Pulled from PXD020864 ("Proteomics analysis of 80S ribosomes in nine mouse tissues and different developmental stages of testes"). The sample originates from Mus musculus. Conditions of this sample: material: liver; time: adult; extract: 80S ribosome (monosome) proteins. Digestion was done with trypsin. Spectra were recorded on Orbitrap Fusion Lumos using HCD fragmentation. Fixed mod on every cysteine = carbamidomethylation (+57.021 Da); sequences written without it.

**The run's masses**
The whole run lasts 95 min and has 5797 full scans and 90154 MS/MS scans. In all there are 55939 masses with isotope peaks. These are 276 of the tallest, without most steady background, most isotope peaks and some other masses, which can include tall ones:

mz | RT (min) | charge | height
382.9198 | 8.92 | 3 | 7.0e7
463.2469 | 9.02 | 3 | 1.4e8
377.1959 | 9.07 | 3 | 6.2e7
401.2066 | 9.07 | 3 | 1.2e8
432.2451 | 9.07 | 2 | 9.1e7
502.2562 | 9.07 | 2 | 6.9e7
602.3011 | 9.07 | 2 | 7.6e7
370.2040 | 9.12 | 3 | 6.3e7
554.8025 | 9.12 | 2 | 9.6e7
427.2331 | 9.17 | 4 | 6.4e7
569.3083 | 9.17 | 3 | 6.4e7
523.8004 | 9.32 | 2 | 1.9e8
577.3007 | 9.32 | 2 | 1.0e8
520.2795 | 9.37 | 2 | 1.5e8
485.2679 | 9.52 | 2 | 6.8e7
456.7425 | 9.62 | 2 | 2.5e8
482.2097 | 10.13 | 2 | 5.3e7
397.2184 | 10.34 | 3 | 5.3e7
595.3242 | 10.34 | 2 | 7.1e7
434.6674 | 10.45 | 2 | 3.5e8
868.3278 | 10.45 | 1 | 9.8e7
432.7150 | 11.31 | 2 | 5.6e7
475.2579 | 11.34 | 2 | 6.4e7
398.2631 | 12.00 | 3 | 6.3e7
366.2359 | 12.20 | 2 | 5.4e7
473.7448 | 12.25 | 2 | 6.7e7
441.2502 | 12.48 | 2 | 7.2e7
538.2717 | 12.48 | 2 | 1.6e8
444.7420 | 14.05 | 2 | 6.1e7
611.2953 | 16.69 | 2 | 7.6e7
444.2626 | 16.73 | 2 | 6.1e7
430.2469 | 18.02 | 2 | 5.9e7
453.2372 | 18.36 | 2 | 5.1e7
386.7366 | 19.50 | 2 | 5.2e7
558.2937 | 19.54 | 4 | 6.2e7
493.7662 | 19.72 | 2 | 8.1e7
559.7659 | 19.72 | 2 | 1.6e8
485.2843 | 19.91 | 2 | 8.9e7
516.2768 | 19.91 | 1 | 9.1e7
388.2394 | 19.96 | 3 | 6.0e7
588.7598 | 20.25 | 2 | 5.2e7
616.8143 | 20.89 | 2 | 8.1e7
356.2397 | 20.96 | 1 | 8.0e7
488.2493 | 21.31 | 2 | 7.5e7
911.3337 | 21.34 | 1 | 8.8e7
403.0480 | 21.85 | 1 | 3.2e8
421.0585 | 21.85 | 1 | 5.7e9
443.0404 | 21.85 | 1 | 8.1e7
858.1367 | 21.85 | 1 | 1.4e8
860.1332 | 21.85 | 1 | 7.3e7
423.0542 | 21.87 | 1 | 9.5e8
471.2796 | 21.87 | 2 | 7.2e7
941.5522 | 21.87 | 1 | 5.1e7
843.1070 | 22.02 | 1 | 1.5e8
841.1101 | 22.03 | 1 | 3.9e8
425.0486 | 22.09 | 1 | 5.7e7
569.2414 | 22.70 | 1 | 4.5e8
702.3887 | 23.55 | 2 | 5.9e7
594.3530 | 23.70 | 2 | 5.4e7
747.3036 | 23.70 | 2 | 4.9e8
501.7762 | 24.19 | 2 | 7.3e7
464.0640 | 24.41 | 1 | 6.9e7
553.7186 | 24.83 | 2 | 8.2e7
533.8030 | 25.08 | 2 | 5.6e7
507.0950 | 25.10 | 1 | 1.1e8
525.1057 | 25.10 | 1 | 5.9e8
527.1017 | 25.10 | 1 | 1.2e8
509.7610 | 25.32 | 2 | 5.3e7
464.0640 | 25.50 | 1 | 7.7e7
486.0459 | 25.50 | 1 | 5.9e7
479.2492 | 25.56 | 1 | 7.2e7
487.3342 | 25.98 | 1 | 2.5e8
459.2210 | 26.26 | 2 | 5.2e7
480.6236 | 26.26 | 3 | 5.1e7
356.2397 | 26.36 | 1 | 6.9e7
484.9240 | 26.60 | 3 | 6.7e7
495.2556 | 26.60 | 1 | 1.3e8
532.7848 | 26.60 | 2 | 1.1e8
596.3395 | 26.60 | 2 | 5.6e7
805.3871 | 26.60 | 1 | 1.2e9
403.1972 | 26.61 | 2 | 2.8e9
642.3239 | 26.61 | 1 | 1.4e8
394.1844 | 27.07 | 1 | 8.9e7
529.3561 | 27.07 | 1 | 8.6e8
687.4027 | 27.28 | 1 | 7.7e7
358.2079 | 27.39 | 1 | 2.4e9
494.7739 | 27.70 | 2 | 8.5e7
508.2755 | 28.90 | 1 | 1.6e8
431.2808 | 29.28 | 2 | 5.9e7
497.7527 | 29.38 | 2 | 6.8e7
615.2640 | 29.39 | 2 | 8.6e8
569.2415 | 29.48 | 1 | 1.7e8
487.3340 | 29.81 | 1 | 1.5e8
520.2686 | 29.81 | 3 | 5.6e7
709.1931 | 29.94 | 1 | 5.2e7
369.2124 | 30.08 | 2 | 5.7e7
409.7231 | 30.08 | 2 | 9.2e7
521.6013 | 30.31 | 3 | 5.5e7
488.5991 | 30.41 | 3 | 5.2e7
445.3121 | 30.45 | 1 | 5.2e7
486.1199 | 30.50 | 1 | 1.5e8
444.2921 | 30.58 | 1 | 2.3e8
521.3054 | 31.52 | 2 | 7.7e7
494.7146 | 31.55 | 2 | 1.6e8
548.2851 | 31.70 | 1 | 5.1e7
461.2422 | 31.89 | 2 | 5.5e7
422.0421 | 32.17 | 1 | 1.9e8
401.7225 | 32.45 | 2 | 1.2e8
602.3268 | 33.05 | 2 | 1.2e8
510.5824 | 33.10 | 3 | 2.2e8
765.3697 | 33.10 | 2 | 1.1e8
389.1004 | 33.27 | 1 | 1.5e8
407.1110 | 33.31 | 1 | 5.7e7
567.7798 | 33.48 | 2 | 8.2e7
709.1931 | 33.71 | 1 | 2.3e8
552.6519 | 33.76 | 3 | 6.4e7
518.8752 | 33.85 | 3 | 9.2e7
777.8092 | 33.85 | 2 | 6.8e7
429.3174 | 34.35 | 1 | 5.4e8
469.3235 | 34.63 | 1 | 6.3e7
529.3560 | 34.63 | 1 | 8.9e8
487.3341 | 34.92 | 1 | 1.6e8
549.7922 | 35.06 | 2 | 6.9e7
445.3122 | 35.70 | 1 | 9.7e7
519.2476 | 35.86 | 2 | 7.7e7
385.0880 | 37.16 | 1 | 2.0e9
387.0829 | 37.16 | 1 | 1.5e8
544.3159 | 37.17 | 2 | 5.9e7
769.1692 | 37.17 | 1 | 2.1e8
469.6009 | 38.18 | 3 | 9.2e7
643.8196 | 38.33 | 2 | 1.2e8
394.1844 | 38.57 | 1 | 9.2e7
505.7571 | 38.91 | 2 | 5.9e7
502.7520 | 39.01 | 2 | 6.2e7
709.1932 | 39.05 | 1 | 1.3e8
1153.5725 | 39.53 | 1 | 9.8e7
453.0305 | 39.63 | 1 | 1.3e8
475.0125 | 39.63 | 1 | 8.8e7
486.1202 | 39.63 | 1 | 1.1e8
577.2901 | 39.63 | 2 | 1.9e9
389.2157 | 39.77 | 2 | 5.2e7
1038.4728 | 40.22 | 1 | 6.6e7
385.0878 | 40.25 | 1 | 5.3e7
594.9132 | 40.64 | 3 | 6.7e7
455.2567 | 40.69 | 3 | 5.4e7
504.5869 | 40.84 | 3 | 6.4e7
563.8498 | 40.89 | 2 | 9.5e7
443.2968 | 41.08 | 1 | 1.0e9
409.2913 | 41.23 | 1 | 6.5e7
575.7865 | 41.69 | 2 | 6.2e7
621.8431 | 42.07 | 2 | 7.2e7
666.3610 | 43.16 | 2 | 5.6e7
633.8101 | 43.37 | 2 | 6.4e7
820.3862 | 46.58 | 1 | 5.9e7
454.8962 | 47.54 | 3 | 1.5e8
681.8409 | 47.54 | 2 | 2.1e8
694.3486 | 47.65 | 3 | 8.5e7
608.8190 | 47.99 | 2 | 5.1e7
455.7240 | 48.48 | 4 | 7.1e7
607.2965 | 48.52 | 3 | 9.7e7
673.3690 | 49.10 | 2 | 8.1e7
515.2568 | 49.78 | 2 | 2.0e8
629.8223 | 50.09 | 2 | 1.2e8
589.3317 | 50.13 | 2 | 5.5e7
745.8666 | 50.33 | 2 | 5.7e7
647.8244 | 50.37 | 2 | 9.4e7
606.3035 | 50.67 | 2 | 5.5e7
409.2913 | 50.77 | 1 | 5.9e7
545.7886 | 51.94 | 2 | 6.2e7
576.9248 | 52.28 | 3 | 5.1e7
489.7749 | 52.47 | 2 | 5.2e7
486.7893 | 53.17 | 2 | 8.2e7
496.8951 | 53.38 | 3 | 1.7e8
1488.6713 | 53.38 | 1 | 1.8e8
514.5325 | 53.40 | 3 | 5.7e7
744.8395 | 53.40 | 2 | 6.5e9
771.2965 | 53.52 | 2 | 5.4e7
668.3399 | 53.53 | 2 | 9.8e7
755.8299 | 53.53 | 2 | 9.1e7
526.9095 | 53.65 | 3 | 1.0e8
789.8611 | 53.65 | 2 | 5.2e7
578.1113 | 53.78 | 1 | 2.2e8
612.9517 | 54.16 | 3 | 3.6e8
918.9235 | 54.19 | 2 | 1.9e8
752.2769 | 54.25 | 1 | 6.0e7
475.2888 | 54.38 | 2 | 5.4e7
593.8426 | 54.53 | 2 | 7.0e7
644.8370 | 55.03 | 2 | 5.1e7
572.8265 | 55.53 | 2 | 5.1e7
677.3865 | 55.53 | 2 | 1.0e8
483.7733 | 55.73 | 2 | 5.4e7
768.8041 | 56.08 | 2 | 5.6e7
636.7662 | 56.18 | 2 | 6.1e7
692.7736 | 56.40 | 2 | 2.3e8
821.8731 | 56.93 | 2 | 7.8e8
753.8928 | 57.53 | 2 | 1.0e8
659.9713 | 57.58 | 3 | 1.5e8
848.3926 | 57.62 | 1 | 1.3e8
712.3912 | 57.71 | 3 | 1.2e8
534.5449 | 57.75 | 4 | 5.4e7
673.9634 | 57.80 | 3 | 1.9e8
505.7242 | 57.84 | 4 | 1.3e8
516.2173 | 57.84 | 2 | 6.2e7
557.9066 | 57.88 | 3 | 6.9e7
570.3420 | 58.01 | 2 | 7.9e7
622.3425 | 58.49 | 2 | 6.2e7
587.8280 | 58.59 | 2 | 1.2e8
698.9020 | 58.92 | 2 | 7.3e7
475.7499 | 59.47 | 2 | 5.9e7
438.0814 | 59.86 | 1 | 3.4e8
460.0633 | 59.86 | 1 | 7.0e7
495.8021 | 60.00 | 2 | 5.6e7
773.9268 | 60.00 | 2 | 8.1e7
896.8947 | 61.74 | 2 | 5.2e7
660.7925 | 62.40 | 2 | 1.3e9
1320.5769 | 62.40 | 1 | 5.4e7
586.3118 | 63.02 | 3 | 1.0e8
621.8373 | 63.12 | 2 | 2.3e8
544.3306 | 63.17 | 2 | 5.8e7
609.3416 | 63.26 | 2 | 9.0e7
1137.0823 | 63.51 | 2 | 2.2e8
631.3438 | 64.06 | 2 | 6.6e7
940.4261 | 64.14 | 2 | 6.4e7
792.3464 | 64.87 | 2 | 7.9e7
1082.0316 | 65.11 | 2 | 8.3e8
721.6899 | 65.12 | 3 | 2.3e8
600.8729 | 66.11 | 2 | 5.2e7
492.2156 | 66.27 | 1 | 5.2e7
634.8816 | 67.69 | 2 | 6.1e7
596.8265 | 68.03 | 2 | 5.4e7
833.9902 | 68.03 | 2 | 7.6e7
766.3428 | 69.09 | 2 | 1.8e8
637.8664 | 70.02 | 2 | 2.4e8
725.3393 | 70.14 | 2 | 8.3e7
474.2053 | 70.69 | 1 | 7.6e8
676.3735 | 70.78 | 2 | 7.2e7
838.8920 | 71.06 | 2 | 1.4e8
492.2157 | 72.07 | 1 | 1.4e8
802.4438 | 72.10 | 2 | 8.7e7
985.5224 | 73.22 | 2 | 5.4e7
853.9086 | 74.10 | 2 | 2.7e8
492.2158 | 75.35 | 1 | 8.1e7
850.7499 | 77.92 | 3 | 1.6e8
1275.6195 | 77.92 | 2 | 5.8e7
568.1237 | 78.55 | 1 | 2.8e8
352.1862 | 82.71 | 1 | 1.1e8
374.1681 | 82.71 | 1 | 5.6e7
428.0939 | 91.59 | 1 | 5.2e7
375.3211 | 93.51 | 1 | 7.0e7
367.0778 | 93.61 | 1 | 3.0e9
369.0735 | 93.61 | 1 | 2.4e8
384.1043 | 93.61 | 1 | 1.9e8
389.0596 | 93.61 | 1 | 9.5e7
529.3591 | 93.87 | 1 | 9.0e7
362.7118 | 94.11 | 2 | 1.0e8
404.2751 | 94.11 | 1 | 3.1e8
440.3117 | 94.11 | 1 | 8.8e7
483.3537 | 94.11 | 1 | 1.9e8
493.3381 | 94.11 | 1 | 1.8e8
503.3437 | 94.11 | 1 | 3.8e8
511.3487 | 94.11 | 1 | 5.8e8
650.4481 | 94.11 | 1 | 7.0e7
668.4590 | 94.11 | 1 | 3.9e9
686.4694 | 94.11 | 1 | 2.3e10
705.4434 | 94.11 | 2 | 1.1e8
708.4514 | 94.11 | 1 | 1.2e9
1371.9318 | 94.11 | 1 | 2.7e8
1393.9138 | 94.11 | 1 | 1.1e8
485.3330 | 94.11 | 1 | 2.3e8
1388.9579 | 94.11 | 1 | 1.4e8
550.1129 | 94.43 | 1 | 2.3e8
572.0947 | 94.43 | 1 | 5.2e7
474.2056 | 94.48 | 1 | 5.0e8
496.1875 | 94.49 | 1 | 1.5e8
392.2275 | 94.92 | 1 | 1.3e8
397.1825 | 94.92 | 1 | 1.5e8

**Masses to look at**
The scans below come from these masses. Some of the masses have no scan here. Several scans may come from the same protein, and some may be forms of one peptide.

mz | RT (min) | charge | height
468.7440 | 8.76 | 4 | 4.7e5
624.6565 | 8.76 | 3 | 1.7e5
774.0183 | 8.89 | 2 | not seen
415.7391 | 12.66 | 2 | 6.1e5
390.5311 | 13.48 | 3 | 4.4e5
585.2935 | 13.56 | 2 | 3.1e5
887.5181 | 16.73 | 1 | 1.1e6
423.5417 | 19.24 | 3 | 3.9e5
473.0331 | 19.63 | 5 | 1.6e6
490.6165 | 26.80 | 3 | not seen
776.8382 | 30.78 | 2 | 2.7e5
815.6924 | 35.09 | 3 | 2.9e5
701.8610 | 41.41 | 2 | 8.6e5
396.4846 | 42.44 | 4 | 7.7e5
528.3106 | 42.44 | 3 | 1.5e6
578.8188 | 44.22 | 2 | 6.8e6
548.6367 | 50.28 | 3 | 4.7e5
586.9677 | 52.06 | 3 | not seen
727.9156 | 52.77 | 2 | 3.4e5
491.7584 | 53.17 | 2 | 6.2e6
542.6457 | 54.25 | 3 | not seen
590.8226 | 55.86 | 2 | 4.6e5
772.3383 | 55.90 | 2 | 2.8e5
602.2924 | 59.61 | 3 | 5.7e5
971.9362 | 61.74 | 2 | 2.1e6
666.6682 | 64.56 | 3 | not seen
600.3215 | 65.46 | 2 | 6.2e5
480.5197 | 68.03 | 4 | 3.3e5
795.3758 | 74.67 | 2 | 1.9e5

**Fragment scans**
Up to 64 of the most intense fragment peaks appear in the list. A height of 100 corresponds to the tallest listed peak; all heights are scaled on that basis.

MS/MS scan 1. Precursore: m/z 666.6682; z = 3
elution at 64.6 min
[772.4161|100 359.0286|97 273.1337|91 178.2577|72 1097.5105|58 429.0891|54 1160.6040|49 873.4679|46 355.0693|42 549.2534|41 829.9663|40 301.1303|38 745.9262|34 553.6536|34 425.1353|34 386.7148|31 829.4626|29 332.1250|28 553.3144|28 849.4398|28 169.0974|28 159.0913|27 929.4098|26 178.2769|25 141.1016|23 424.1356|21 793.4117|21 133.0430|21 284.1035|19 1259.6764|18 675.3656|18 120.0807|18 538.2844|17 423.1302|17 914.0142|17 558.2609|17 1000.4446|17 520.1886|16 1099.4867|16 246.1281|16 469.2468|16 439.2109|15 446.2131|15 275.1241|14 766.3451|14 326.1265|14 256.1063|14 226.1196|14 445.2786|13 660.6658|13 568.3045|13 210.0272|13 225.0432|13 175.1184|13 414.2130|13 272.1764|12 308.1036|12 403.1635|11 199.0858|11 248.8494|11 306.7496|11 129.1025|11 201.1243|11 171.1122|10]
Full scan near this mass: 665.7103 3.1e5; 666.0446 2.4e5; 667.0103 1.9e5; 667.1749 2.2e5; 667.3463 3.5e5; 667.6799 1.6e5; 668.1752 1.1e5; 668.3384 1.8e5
Peak identities:
y_4 445.2786
y_6 675.3656
y_7 772.4161
y_7++ 386.7148
y_8 873.4679
y_11 1160.6040
y_12 1259.6764
y_16++ 849.4398
b_2 301.1303
b_3 414.2130
y_1-H2O 129.1025
b_2-NH3 284.1035
b_8-H2O++ 439.2109
a_2 273.1337
p-H2O+++ 660.6658
int(MGH) 326.1265
imm W 159.0913
Peptide: NWLMGHVGMVTPTEQGLK - 90%
From: Leukotriene-B4 omega-hydroxylase 3 (Cyp4f14, Q9EP75)

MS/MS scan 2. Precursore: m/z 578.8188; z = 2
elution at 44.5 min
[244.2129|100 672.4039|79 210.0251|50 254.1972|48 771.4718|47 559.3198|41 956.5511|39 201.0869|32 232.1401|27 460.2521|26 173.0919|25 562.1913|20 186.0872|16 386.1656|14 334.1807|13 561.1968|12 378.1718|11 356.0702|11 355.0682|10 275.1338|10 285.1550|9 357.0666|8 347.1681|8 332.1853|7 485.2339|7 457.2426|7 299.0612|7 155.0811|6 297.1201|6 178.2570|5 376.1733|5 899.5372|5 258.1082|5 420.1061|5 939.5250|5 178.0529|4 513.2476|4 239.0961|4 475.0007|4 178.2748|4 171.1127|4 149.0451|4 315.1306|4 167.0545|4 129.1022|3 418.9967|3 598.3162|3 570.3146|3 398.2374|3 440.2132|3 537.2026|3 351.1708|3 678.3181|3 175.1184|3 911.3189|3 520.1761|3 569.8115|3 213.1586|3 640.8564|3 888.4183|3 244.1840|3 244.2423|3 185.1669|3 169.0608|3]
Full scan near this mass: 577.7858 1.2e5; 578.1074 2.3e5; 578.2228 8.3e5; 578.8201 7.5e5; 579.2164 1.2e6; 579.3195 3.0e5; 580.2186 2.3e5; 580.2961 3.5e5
Peak identities:
y_1 175.1184
y_2 232.1401
y_3 347.1681
y_4 460.2521
y_5 559.3198
y_6 672.4039
y_7 771.4718
y_8 899.5372
y_9 956.5511
b_2 201.0869
b_3 258.1082
b_4 386.1656
b_5 485.2339
b_6 598.3162
y_9-NH3 939.5250
a_2 173.0919
a_5 457.2426
p-H2O++ 569.8115
int(GQ) 186.0872
int(VL) 213.1586
int(GQV) 285.1550
int(EGQ-H2O) 297.1201
int(EGQ) 315.1306
int(GQVL) 398.2374
p-H2O++ isotope 570.3146
Peptide: AEGQVLVLDGR - 99%
From: Large ribosomal subunit protein uL13 (Rpl13a, P19253)

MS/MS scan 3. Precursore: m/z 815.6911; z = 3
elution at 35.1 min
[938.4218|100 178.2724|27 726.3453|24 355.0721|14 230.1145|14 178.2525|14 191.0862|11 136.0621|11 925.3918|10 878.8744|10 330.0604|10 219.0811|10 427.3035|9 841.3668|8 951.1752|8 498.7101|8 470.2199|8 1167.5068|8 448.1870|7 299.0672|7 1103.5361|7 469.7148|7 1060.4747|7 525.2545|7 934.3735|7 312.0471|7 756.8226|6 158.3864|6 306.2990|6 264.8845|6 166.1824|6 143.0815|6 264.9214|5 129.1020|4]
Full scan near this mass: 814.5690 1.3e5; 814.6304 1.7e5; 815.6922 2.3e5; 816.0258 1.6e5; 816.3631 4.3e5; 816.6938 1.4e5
Peak identities:
y_6 726.3453
y_7 841.3668
y_8 938.4218
y_8++ 469.7148
y_15++ 878.8744
b_2 219.0811
b_4 448.1870
a_2 191.0862
int(TQ) 230.1145
y_8++ isotope 470.2199
Peptide: SMTQLQGKEDCTQPDYEATSR - 90%
From: Hydroxyproline dehydrogenase (Prodh2, Q8VCZ9)

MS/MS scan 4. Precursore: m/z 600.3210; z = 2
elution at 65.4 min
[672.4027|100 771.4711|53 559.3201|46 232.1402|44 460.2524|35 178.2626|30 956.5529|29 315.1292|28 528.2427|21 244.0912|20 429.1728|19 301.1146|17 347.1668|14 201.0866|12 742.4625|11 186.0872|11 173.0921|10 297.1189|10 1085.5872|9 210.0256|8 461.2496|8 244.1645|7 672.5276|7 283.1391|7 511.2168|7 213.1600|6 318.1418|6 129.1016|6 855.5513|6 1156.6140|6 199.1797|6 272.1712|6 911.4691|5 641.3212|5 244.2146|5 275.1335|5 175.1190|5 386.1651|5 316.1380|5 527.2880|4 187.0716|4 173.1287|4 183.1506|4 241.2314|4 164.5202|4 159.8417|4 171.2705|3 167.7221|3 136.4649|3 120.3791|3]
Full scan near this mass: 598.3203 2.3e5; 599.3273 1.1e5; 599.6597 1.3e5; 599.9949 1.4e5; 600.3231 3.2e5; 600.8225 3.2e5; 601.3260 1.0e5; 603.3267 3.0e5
Compared with scan 2, the neutral mass is about 43.00 Da heavier. The peaks in common include scan 2's y_1, y_2, y_3, y_4, y_5, y_6, y_7 and y_9. Shifted by that mass: scan 2's b_2 to 244.0912, b_3 to 301.1146, b_4 to 429.1728, b_5 to 528.2427, b_6 to 641.3212.
Peak identities:
y_1 175.1190
y_2 232.1402
y_3 347.1668
y_4 460.2524
y_5 559.3201
y_6 672.4027
y_7 771.4711
y_9 956.5529
y_10 1085.5872
b_2 244.0912
b_3 301.1146
b_4 429.1728
b_5 528.2427
b_6 641.3212
b_5-NH3 511.2168
int(GQ) 186.0872
int(EG) 187.0716
int(VL) 213.1600
int(EGQ-H2O) 297.1189
int(EGQ) 315.1292
Peptide: [Carbamyl]-AEGQVLVLDGR - 85% / something else - 15%
From: Large ribosomal subunit protein uL13 (Rpl13a, P19253)

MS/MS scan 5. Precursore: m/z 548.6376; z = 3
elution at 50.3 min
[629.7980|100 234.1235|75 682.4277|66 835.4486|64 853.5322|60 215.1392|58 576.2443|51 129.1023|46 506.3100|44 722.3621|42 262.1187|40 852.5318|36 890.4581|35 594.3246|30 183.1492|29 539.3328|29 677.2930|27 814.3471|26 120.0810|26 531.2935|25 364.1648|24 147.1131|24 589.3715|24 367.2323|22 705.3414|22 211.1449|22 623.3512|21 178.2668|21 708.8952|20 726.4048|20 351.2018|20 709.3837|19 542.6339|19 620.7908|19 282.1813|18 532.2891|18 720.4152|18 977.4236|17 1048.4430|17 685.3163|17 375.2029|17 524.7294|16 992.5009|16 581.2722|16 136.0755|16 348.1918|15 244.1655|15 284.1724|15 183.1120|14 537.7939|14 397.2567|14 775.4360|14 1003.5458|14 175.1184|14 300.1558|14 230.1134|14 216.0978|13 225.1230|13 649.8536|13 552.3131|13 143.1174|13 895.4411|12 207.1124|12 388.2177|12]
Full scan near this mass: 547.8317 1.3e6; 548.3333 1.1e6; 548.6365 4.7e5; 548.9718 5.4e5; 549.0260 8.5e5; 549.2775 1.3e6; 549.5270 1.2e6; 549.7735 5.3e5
Peak identities:
y_1 147.1131
y_6 775.4360
y_6++ 388.2177
y_7 890.4581
y_8 1003.5458
y_9++ 537.7939
y_10++ 594.3246
y_12++ 708.8952
y_1-H2O 129.1023
y_11-NH3++ 649.8536
b_5-H2O 552.3131
b_6-H2O 623.3512
p-H2O+++ 542.6339
Peptide: QVTQLAIDTEERLK - 90%
From: Eukaryotic translation initiation factor 4 gamma 1 (Eif4g1, Q6NZJ6)

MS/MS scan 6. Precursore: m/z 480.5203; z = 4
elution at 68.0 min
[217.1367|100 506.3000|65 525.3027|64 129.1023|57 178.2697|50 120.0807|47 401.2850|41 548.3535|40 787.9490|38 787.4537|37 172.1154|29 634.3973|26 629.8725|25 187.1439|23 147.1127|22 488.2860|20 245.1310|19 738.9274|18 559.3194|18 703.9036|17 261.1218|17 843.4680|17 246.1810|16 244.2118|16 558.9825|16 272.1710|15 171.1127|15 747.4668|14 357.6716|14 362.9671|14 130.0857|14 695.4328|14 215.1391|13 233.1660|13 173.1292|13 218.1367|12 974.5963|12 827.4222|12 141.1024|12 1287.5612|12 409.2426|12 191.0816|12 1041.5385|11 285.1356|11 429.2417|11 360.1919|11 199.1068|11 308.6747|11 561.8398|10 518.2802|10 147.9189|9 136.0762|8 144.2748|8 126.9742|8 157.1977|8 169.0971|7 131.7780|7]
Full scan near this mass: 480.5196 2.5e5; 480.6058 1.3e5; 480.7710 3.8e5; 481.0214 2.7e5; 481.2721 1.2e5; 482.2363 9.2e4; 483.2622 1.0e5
Peak identities:
y_1 147.1127
y_2 246.1810
y_3 409.2426
y_4 506.3000
y_5 634.3973
y_6 747.4668
y_8 974.5963
y_10++ 629.8725
y_12++ 738.9274
y_13++ 787.4537
y_13+++ 525.3027
y_14+++ 558.9825
b_2 245.1310
y_1-H2O 129.1023
y_1-NH3 130.0857
y_4-H2O 488.2860
a_2 217.1367
int(PA-CO) 141.1024
int(PA) 169.0971
int(TP-CO) 171.1127
int(LT-CO) 187.1439
int(TP) 199.1068
int(LT) 215.1391
int(PY) 261.1218
int(FH) 285.1356
int(PYV) 360.1919
imm F 120.0807
imm Y 136.0762
y_14+++ isotope 559.3194
y_13++ isotope 787.9490
Peptide: MLTPAFHFNILKPYVK - 99%
From: Leukotriene-B4 omega-hydroxylase 3 (Cyp4f14, Q9EP75) (or a close relative)

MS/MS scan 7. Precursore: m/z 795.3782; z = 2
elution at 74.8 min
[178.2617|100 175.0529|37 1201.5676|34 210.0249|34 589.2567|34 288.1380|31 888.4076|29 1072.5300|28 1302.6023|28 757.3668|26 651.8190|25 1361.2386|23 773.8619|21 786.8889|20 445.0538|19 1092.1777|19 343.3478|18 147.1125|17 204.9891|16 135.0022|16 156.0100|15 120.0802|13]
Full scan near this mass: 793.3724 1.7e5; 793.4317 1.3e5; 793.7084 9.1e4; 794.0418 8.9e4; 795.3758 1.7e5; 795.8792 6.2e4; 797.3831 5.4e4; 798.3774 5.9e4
Peak identities:
y_1 147.1125
y_6 757.3668
y_7 888.4076
y_9 1072.5300
y_10 1201.5676
y_11 1302.6023
y_11++ 651.8190
b_1 175.0529
b_2 288.1380
b_5 589.2567
Peptide: [Carbamyl]-MLTEAIMHDCVVK - 85% / something else - 15%
From: Eukaryotic translation initiation factor 4 gamma 1 (Eif4g1, Q6NZJ6) (or a close relative)

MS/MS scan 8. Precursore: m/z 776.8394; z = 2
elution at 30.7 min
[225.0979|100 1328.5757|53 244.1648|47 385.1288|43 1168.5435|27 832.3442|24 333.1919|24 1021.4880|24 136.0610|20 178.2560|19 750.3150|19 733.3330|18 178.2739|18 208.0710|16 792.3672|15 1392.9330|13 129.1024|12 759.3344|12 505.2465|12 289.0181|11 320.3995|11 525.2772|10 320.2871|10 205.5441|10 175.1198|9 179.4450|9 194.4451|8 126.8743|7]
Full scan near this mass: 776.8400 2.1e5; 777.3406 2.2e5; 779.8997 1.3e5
Peak identities:
y_2 244.1648
y_7 792.3672
y_9 1021.4880
y_10 1168.5435
y_11 1328.5757
y_12++ 733.3330
b_2 225.0979
b_3 385.1288
b_7 832.3442
y_1-H2O 129.1024
Peptide: SHCFTQAMMSQPK - 99%
From: Phosphatidylethanolamine N-methyltransferase (Pemt, Q61907)

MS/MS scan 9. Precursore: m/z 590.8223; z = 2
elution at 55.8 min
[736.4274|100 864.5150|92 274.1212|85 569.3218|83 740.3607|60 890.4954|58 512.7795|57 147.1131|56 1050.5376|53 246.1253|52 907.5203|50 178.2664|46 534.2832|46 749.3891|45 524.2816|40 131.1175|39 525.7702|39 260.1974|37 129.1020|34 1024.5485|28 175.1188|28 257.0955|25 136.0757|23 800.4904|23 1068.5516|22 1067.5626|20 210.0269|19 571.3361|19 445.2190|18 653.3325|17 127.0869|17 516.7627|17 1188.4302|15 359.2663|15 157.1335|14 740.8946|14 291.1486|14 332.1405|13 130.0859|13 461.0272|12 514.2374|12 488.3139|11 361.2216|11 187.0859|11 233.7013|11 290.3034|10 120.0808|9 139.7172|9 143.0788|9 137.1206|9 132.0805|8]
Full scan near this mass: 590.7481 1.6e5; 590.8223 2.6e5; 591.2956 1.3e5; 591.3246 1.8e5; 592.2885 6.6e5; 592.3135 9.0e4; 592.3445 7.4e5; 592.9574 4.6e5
Peak identities:
y_1 147.1131
y_2 260.1974
y_3 359.2663
y_4 488.3139
y_6 736.4274
y_7 907.5203
y_8 1067.5626
y_8++ 534.2832
b_2 274.1212
b_3 445.2190
y_1-H2O 129.1020
y_1-NH3 130.0859
y_5-H2O 571.3361
y_7-NH3 890.4954
y_8-NH3 1050.5376
y_8-NH3++ 525.7702
a_2 246.1253
int(CK[Carbamyl]) 332.1405
imm F 120.0808
Peptide: ICK[Carbamyl]FTEVLK - 90%
From: Large ribosomal subunit protein uL13 (Rpl13a, P19253)

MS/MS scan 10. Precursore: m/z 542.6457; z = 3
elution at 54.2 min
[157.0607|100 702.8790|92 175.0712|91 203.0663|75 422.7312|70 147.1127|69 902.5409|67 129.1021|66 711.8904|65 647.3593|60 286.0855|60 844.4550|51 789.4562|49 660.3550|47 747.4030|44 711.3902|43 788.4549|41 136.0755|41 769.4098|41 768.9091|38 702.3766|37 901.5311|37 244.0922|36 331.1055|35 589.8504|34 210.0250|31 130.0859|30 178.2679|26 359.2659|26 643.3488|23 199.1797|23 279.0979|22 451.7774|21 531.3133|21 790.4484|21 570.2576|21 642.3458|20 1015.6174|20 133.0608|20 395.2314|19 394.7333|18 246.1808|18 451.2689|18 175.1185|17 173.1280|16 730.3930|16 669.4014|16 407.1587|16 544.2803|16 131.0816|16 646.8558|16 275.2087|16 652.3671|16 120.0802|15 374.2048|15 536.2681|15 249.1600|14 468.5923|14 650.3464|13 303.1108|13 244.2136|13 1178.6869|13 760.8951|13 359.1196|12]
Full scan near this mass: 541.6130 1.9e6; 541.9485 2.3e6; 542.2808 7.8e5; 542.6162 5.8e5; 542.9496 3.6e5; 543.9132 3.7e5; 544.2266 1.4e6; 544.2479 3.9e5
Peak identities:
y_1 147.1127
y_2 275.2087
y_5 650.3464
y_6 747.4030
y_6++ 374.2048
y_7 844.4550
y_7++ 422.7312
y_1-NH3 130.0859
y_4-NH3 536.2681
b_6-NH3 652.3671
a_1 129.1021
int(PPPYD) 570.2576
imm Y 136.0755
Peptide: [Carbamyl]-LKVLDGIPPPYDKK - 30% / something else - 70%
From: Large ribosomal subunit protein uL13 (Rpl13a, P19253), if the peptide is right

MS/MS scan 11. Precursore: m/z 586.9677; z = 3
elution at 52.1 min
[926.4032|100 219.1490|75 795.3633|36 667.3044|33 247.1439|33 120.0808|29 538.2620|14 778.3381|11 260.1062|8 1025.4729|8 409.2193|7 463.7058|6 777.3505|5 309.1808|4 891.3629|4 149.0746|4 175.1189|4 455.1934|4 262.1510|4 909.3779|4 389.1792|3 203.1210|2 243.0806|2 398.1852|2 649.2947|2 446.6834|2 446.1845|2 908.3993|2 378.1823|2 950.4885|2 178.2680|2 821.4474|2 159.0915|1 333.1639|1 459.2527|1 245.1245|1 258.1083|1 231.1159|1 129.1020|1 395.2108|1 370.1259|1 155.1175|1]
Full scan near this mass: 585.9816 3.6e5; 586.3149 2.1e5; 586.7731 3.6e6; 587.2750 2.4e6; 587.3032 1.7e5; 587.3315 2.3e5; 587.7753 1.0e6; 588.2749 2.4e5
Peak identities:
y_1 175.1189
y_7 821.4474
y_8 950.4885
imm F 120.0808
Peptide: KACNVVHEFTDAVIR - 60% / something else - 40%
From: Leukotriene-B4 omega-hydroxylase 3 (Cyp4f14, Q9EP75), if the peptide is right
Probable second peptide in the scan: FVMQEEFSR (2+, m/z 586.77): b_2 247.1439, y_2 262.1510, b_3 378.1823, y_3 409.2193, y_4 538.2620, y_5 667.3044, y_6 795.3633, y_7 926.4032, y_8 1025.4729

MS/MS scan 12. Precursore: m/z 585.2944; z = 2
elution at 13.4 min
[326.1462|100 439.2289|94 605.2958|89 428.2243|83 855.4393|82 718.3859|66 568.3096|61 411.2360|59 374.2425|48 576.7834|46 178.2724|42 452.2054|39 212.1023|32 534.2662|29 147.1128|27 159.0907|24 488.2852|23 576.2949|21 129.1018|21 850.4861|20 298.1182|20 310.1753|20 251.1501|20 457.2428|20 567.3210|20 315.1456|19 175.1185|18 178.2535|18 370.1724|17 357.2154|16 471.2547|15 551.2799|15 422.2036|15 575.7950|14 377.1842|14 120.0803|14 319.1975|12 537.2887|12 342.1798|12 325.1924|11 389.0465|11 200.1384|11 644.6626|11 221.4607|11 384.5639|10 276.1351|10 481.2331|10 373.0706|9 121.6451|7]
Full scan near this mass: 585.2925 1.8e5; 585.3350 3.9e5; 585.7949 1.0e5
Peak identities:
y_1 175.1185
y_6 534.2662
y_7 605.2958
y_8 718.3859
y_9 855.4393
y_9++ 428.2243
b_2 315.1456
b_3 452.2054
b_2-NH3 298.1182
p-H2O++ 576.2949
p-NH3++ 576.7834
imm W 159.0907
Peptide: WQHLASGGSAR - 99%
From: a variant or close relative of Leukotriene-B4 omega-hydroxylase 3 (Cyp4f14, Q9EP75)

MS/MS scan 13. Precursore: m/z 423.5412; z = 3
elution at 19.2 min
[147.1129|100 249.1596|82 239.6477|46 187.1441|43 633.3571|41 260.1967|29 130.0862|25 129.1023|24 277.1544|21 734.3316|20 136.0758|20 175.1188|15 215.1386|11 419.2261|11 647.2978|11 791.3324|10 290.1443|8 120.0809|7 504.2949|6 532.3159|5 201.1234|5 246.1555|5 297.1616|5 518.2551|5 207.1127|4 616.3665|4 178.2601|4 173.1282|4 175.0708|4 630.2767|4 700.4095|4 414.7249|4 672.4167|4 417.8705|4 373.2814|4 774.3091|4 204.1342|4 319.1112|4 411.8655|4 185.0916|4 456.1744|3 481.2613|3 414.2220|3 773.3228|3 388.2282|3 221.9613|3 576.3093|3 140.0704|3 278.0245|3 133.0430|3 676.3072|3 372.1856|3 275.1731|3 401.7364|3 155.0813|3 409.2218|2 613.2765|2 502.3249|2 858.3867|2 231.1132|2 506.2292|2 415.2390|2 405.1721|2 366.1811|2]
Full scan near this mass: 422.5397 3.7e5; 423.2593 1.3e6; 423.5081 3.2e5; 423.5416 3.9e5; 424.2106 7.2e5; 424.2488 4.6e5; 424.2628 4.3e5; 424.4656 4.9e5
Peak identities: no ion series assigned
Peptide: unknown

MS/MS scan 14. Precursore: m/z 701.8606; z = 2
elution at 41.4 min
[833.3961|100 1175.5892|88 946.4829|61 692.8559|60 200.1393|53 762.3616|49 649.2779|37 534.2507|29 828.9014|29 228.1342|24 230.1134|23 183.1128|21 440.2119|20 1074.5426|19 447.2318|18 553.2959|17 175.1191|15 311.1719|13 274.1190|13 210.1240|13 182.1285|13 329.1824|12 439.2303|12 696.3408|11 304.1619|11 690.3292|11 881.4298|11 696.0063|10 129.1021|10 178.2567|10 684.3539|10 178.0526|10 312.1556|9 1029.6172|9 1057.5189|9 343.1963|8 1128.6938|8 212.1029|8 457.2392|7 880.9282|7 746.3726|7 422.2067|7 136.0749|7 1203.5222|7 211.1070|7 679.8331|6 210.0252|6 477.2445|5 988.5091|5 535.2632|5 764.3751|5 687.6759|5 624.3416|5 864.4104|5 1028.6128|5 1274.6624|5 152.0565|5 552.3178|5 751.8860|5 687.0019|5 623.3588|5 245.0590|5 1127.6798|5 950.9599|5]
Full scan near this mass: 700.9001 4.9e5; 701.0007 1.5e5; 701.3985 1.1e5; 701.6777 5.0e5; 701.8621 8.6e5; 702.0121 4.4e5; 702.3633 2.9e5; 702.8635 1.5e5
Relative to scan 5, this peptide measures about 241.18 Da lighter. Shifted by that mass: that scan's y_6 to 534.2507 (y_4 here), y_7 to 649.2779 (y_5 here), y_8 to 762.3616 (y_6 here).
Peak identities:
y_1 175.1191
y_2 304.1619
y_4 534.2507
y_5 649.2779
y_6 762.3616
y_7 833.3961
y_8 946.4829
y_9 1074.5426
y_10 1175.5892
y_11 1274.6624
b_2 228.1342
b_3 329.1824
b_4 457.2392
y_9-NH3 1057.5189
b_2-H2O 210.1240
b_2-NH3 211.1070
b_3-H2O 311.1719
b_3-NH3 312.1556
b_4-H2O 439.2303
b_4-NH3 440.2119
b_5-H2O 552.3178
b_5-NH3 553.2959
a_2 200.1393
p-H2O++ 692.8559
int(TQ-H2O) 212.1029
int(TQ) 230.1134
int(TQL) 343.1963
Peptide: QVTQLAIDTEER - 99%
From: Eukaryotic translation initiation factor 4 gamma 1 (Eif4g1, Q6NZJ6)

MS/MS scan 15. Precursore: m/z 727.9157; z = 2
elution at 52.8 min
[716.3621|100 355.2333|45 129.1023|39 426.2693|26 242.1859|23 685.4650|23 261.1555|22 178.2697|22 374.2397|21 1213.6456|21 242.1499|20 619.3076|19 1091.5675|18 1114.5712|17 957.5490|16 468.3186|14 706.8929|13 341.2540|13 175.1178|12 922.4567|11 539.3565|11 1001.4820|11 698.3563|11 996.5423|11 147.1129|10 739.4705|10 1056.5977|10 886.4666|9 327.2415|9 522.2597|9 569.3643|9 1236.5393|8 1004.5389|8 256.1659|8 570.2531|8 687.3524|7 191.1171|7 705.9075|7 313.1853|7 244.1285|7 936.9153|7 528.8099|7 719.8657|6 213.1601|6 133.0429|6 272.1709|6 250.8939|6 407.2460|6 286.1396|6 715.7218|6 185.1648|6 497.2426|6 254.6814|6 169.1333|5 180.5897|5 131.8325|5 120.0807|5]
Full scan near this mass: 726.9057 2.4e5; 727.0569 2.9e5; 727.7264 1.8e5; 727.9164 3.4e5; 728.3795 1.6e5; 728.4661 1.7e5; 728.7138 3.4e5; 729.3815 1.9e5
Peak identities:
y_1 147.1129
y_4 522.2597
y_5 619.3076
y_6 716.3621
y_8 886.4666
y_10 1114.5712
y_11 1213.6456
b_2 242.1859
b_3 341.2540
b_5 569.3643
b_7 739.4705
y_1-H2O 129.1023
y_2-H2O 244.1285
y_6-H2O 698.3563
int(LDG) 286.1396
int(PPPYD) 570.2531
Peptide: LKVLDGIPPPYDK - 99%
From: Large ribosomal subunit protein uL13 (Rpl13a, P19253)

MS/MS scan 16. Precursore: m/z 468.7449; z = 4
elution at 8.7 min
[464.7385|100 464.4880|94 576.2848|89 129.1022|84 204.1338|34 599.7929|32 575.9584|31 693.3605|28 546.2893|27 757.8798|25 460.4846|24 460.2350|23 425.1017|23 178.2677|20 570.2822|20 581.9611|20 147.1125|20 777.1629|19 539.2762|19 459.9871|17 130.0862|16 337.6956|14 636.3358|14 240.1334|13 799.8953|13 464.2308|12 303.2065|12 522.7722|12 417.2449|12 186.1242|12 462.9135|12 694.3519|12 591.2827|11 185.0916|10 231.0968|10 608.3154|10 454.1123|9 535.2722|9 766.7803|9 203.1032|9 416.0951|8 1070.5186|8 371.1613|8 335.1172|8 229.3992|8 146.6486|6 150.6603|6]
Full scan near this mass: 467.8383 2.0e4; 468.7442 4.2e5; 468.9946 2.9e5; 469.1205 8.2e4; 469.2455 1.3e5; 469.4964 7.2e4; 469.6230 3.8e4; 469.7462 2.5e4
Peak identities:
y_1 147.1125
y_2 204.1338
y_3 303.2065
y_4 417.2449
y_5 546.2893
y_6++ 337.6956
y_10++ 522.7722
y_12++ 636.3358
y_13++ 693.3605
y_14++ 757.8798
y_15+++ 539.2762
y_16+++ 581.9611
b_10++ 535.2722
b_11++ 599.7929
b_16+++ 575.9584
y_1-H2O 129.1022
y_1-NH3 130.0862
y_2-H2O 186.1242
y_15-NH3++ 799.8953
b_2-NH3 240.1334
b_11-NH3++ 591.2827
p-NH3++++ 464.4880
int(PS) 185.0916
int(TE-CO) 203.1032
int(TE) 231.0968
p-NH3++++ isotope 464.7385
Peptide: KQTENARPSGEKENVGK - 99%
From: LIM domain and actin-binding protein 1 (Lima1, Q9ERG0)

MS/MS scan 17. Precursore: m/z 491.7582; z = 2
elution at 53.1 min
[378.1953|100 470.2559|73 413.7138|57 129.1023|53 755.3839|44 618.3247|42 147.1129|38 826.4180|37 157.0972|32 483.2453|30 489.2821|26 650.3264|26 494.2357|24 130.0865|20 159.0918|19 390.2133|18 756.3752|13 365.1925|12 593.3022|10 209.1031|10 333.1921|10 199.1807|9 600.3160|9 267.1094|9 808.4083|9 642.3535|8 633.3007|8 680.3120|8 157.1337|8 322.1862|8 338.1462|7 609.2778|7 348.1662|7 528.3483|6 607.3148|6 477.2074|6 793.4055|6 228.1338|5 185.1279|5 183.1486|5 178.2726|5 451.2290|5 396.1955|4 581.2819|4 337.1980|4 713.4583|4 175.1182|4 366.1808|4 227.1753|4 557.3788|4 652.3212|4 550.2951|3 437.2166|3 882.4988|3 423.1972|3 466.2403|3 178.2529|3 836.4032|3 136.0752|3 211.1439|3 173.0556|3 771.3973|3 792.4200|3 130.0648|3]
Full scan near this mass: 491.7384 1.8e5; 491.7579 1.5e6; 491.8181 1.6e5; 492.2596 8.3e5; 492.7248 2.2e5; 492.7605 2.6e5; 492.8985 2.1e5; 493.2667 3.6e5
Peak identities:
y_1 147.1129
y_2 333.1921
y_3 390.2133
y_4 489.2821
y_5 618.3247
y_6 755.3839
y_6++ 378.1953
y_7 826.4180
y_7++ 413.7138
b_1 157.0972
b_2 228.1338
b_3 365.1925
b_4 494.2357
b_5 593.3022
b_6 650.3264
b_7 836.4032
y_1-NH3 130.0865
y_5-H2O 600.3160
y_7-H2O 808.4083
a_1 129.1023
a_3 337.1980
a_4 466.2403
p-NH3++ 483.2453
int(AH) 209.1031
int(HE) 267.1094
int(AHE) 338.1462
int(HEVG) 423.1972
int(AHEV) 437.2166
imm W 159.0918
Peptide: [Carbamyl]-LAHEVGWK - 85% / something else - 15%
From: Large ribosomal subunit protein uL13 (Rpl13a, P19253)

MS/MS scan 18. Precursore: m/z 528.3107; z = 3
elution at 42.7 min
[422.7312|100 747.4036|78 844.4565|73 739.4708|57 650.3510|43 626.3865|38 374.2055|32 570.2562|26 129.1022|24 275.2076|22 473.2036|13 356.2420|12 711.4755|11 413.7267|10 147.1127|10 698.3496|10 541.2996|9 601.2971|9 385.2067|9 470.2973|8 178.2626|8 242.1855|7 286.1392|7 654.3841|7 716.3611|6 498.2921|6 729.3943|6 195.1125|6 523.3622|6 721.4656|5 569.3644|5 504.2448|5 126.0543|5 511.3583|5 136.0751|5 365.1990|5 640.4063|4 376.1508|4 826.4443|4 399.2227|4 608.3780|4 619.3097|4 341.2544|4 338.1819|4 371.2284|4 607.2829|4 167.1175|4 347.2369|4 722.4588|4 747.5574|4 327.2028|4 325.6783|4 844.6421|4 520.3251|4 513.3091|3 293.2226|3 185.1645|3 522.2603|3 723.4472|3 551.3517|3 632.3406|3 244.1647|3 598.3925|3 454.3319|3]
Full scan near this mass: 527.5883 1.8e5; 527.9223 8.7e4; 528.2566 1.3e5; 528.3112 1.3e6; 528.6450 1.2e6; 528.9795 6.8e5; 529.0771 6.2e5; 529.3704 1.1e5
Compared with scan 15, the neutral mass is about 128.09 Da heavier. The peaks in common include scan 15's b_2, b_3, b_5, b_7 and y_1. Shifted by that mass: scan 15's y_4 to 650.3510 (y_5 here), y_5 to 747.4036 (y_6 here), y_6 to 844.4565 (y_7 here).
Peak identities:
y_1 147.1127
y_2 275.2076
y_5 650.3510
y_5++ 325.6783
y_6 747.4036
y_6++ 374.2055
y_7 844.4565
y_7++ 422.7312
b_2 242.1855
b_3 341.2544
b_5 569.3644
b_6 626.3865
b_7 739.4708
y_1-H2O 129.1022
y_5-H2O 632.3406
y_6-H2O 729.3943
y_6-H2O++ 365.1990
y_7-H2O 826.4443
y_7-H2O++ 413.7267
b_5-H2O 551.3517
b_6-H2O 608.3780
b_7-H2O 721.4656
a_6 598.3925
a_7 711.4755
int(PP-CO) 167.1175
int(PP) 195.1125
int(LDG) 286.1392
int(PYD) 376.1508
int(VLDG) 385.2067
int(LDGI) 399.2227
int(PPYD) 473.2036
int(PYDK) 504.2448
int(PPPYD) 570.2562
int(PPYDK) 601.2971
int(PPPYDK) 698.3496
imm Y 136.0751
Peptide: LKVLDGIPPPYDKK - 99%
From: Large ribosomal subunit protein uL13 (Rpl13a, P19253)

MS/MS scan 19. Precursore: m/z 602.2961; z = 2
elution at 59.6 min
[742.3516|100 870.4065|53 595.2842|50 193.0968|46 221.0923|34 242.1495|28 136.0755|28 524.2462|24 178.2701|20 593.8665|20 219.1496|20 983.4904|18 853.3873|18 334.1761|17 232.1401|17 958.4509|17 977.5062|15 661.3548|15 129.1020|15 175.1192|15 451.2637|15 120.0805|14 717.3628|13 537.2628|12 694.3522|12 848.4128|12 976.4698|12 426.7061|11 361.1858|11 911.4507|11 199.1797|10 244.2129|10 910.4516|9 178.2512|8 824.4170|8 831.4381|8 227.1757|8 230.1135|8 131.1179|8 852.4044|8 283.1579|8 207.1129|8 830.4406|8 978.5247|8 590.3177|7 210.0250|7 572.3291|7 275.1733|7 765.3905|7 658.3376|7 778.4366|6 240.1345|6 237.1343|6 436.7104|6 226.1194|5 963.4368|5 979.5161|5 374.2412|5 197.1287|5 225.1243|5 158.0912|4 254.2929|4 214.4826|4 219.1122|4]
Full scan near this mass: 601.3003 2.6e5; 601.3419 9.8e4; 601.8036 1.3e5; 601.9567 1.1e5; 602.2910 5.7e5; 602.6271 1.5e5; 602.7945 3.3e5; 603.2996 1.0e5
Peak identities:
y_1 175.1192
y_2 232.1401
y_3 361.1858
y_4 524.2462
y_5 595.2842
y_6 742.3516
y_7 870.4065
y_8 983.4904
b_2 221.0923
b_3 334.1761
y_1-NH3 158.0912
y_7-H2O 852.4044
y_7-NH3 853.3873
y_7-H2O++ 426.7061
a_2 193.0968
int(FA) 219.1122
int(LQ) 242.1495
imm F 120.0805
imm Y 136.0755
Peptide: GYLQFAYEGR - 90%
From: H-2 class I histocompatibility antigen, D-B alpha chain (H2-D1, P01899) (or a close relative)
Probable second peptide in the scan: HVSIQEAESYAESVGAK (3+, m/z 602.29): b_2 237.1343, y_3 275.1733, y_4 374.2412, y_6 590.3177, y_7 661.3548, b_6 694.3522, b_7 765.3905, y_8 824.4170, y_9 911.4507

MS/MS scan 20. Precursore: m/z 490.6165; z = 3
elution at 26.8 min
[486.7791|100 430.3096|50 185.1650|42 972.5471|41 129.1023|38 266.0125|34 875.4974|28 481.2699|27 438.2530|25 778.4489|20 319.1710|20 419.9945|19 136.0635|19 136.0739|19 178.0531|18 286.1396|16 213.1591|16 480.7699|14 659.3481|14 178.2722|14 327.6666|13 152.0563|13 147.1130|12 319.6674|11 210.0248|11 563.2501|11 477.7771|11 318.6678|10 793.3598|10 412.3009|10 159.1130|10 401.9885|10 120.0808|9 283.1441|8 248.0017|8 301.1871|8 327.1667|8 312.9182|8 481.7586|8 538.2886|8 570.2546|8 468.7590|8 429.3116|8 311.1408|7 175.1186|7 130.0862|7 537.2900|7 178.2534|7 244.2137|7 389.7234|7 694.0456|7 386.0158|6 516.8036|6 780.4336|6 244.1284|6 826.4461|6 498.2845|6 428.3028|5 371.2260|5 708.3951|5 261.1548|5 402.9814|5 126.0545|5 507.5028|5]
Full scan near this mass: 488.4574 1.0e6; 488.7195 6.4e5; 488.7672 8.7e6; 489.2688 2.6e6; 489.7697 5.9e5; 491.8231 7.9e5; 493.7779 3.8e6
Peak identities:
y_1 147.1130
y_6 778.4489
y_6++ 389.7234
y_7 875.4974
y_7++ 438.2530
y_8 972.5471
y_8++ 486.7791
b_2 213.1591
b_5 498.2845
y_1-H2O 129.1023
y_1-NH3 130.0862
y_8-H2O++ 477.7771
a_2 185.1650
int(LDG) 286.1396
int(PPPYD) 570.2546
imm Y 136.0739
Peptide: VLDGIPPPYDKKK - 90%
From: Large ribosomal subunit protein uL13 (Rpl13a, P19253)

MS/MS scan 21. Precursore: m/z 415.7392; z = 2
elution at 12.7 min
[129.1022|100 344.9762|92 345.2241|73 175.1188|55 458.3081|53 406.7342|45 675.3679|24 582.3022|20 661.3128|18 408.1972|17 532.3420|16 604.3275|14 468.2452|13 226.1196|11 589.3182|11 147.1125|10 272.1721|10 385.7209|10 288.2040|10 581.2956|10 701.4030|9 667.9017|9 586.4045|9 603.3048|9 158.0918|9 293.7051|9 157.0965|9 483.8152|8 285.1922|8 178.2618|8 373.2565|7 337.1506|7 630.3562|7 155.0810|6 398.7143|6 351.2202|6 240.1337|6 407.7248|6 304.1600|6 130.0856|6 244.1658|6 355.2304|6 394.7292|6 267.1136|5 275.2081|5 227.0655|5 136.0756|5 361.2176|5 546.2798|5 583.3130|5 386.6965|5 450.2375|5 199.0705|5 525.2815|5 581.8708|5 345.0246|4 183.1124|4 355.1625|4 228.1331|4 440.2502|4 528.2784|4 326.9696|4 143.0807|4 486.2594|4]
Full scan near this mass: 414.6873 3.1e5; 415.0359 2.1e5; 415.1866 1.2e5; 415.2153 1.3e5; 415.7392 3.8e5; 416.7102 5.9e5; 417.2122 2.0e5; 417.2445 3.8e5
Peak identities:
y_1 175.1188
y_2 288.2040
y_3 345.2241
y_4 458.3081
y_5 586.4045
y_5++ 293.7051
y_6++ 351.2202
b_4 486.2594
y_1-NH3 158.0918
y_5-NH3++ 285.1922
b_2-H2O 227.0655
b_3-H2O 355.1625
b_4-H2O 468.2452
p-H2O++ 406.7342
Peptide: EDKLGIR - 90%

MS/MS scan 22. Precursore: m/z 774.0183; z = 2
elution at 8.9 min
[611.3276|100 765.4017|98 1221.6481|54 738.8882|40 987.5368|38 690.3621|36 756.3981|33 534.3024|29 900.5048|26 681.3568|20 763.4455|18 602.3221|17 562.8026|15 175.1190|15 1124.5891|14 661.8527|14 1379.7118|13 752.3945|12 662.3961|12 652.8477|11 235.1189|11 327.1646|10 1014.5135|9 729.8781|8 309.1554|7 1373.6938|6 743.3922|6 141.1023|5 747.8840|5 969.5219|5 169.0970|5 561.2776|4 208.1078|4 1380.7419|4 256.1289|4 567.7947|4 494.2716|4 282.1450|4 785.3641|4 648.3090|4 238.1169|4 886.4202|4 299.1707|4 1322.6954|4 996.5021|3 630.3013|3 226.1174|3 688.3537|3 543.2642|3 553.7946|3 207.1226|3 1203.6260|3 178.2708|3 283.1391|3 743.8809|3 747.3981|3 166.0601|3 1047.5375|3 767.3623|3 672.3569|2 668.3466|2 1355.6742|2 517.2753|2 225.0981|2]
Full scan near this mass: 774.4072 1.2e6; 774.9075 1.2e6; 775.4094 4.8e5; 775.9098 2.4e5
Peak identities: no ion series assigned
Peptide: none found

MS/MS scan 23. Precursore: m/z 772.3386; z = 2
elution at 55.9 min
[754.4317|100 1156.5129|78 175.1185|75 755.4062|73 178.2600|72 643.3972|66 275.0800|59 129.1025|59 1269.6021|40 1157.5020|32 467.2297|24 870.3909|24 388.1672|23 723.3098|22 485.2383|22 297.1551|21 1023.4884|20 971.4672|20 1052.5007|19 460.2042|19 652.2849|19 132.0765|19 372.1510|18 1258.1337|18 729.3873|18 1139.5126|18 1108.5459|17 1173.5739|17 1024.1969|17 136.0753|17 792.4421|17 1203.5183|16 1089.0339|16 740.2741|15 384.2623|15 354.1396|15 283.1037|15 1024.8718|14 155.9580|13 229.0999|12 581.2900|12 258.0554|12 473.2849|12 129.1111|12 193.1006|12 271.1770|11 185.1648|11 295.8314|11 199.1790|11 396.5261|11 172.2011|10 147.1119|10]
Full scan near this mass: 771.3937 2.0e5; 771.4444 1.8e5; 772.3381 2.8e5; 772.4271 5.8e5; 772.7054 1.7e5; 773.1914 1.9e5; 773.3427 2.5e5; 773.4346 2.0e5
Peak identities:
y_1 147.1119
y_5 652.2849
y_6 723.3098
y_7 870.3909
y_10 1156.5129
y_11 1269.6021
b_2 275.0800
b_3 388.1672
y_1-H2O 129.1025
b_2-NH3 258.0554
Peptide: NCIGQTFAMNEMK - 99%
From: a variant or close relative of Leukotriene-B4 omega-hydroxylase 3 (Cyp4f14, Q9EP75)

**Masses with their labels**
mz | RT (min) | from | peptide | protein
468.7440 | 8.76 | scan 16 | KQTENARPSGEKENVGK | Lima1
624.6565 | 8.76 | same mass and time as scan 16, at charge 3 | KQTENARPSGEKENVGK | Lima1
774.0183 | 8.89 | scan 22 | unassigned | -
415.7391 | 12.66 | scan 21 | EDKLGIR | -
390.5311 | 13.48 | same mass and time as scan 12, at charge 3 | WQHLASGGSAR | a variant or close relative of Cyp4f14
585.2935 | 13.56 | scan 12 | WQHLASGGSAR | a variant or close relative of Cyp4f14
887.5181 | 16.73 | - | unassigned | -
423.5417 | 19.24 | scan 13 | unassigned | -
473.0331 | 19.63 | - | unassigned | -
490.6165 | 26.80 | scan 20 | VLDGIPPPYDKKK | Rpl13a
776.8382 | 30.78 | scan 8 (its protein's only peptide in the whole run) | SHCFTQAMMSQPK | Pemt (rests on one peptide)
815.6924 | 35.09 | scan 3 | SMTQLQGKEDCTQPDYEATSR | Prodh2
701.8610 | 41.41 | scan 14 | QVTQLAIDTEER | Eif4g1
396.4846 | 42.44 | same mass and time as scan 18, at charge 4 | LKVLDGIPPPYDKK | Rpl13a
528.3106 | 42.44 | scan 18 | LKVLDGIPPPYDKK | Rpl13a
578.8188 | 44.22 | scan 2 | AEGQVLVLDGR | Rpl13a
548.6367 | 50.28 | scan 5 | QVTQLAIDTEERLK | Eif4g1
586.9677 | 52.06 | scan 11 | KACNVVHEFTDAVIR (uncertain) | Cyp4f14, if the peptide is right
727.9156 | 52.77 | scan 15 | LKVLDGIPPPYDK | Rpl13a
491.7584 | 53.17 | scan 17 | [Carbamyl]-LAHEVGWK | Rpl13a
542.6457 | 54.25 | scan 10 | [Carbamyl]-LKVLDGIPPPYDKK (only a guess) | Rpl13a, if the peptide is right
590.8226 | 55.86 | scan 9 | ICK[Carbamyl]FTEVLK | Rpl13a
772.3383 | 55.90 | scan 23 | NCIGQTFAMNEMK | a variant or close relative of Cyp4f14
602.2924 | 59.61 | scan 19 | GYLQFAYEGR | H2-D1 (or a close relative)
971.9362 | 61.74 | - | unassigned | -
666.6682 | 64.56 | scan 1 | NWLMGHVGMVTPTEQGLK | Cyp4f14
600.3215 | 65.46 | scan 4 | [Carbamyl]-AEGQVLVLDGR | Rpl13a
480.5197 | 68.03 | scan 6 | MLTPAFHFNILKPYVK | Cyp4f14 (or a close relative)
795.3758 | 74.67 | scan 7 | [Carbamyl]-MLTEAIMHDCVVK | Eif4g1 (or a close relative)

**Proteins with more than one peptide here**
- Scans 1, 6, 12 and 23: 4 peptides of Leukotriene-B4 omega-hydroxylase 3 (Cyp4f14, Q9EP75) or of its close relatives. Scan 11 may belong here too.
- Scans 2, 4, 9, 15, 17, 18 and 20: 6 peptides of Large ribosomal subunit protein uL13 (Rpl13a, P19253). These scans cover residues 2-12, 102-116, 141-148 and 189-197 of its 203 residues. Scan 10 may belong here too.
- Scans 5, 7 and 14: 3 peptides of Eukaryotic translation initiation factor 4 gamma 1 (Eif4g1, Q6NZJ6). These scans cover residues 786-799 and 914-926 of its 1600 residues. 1 of the peptides could also come from a close relative.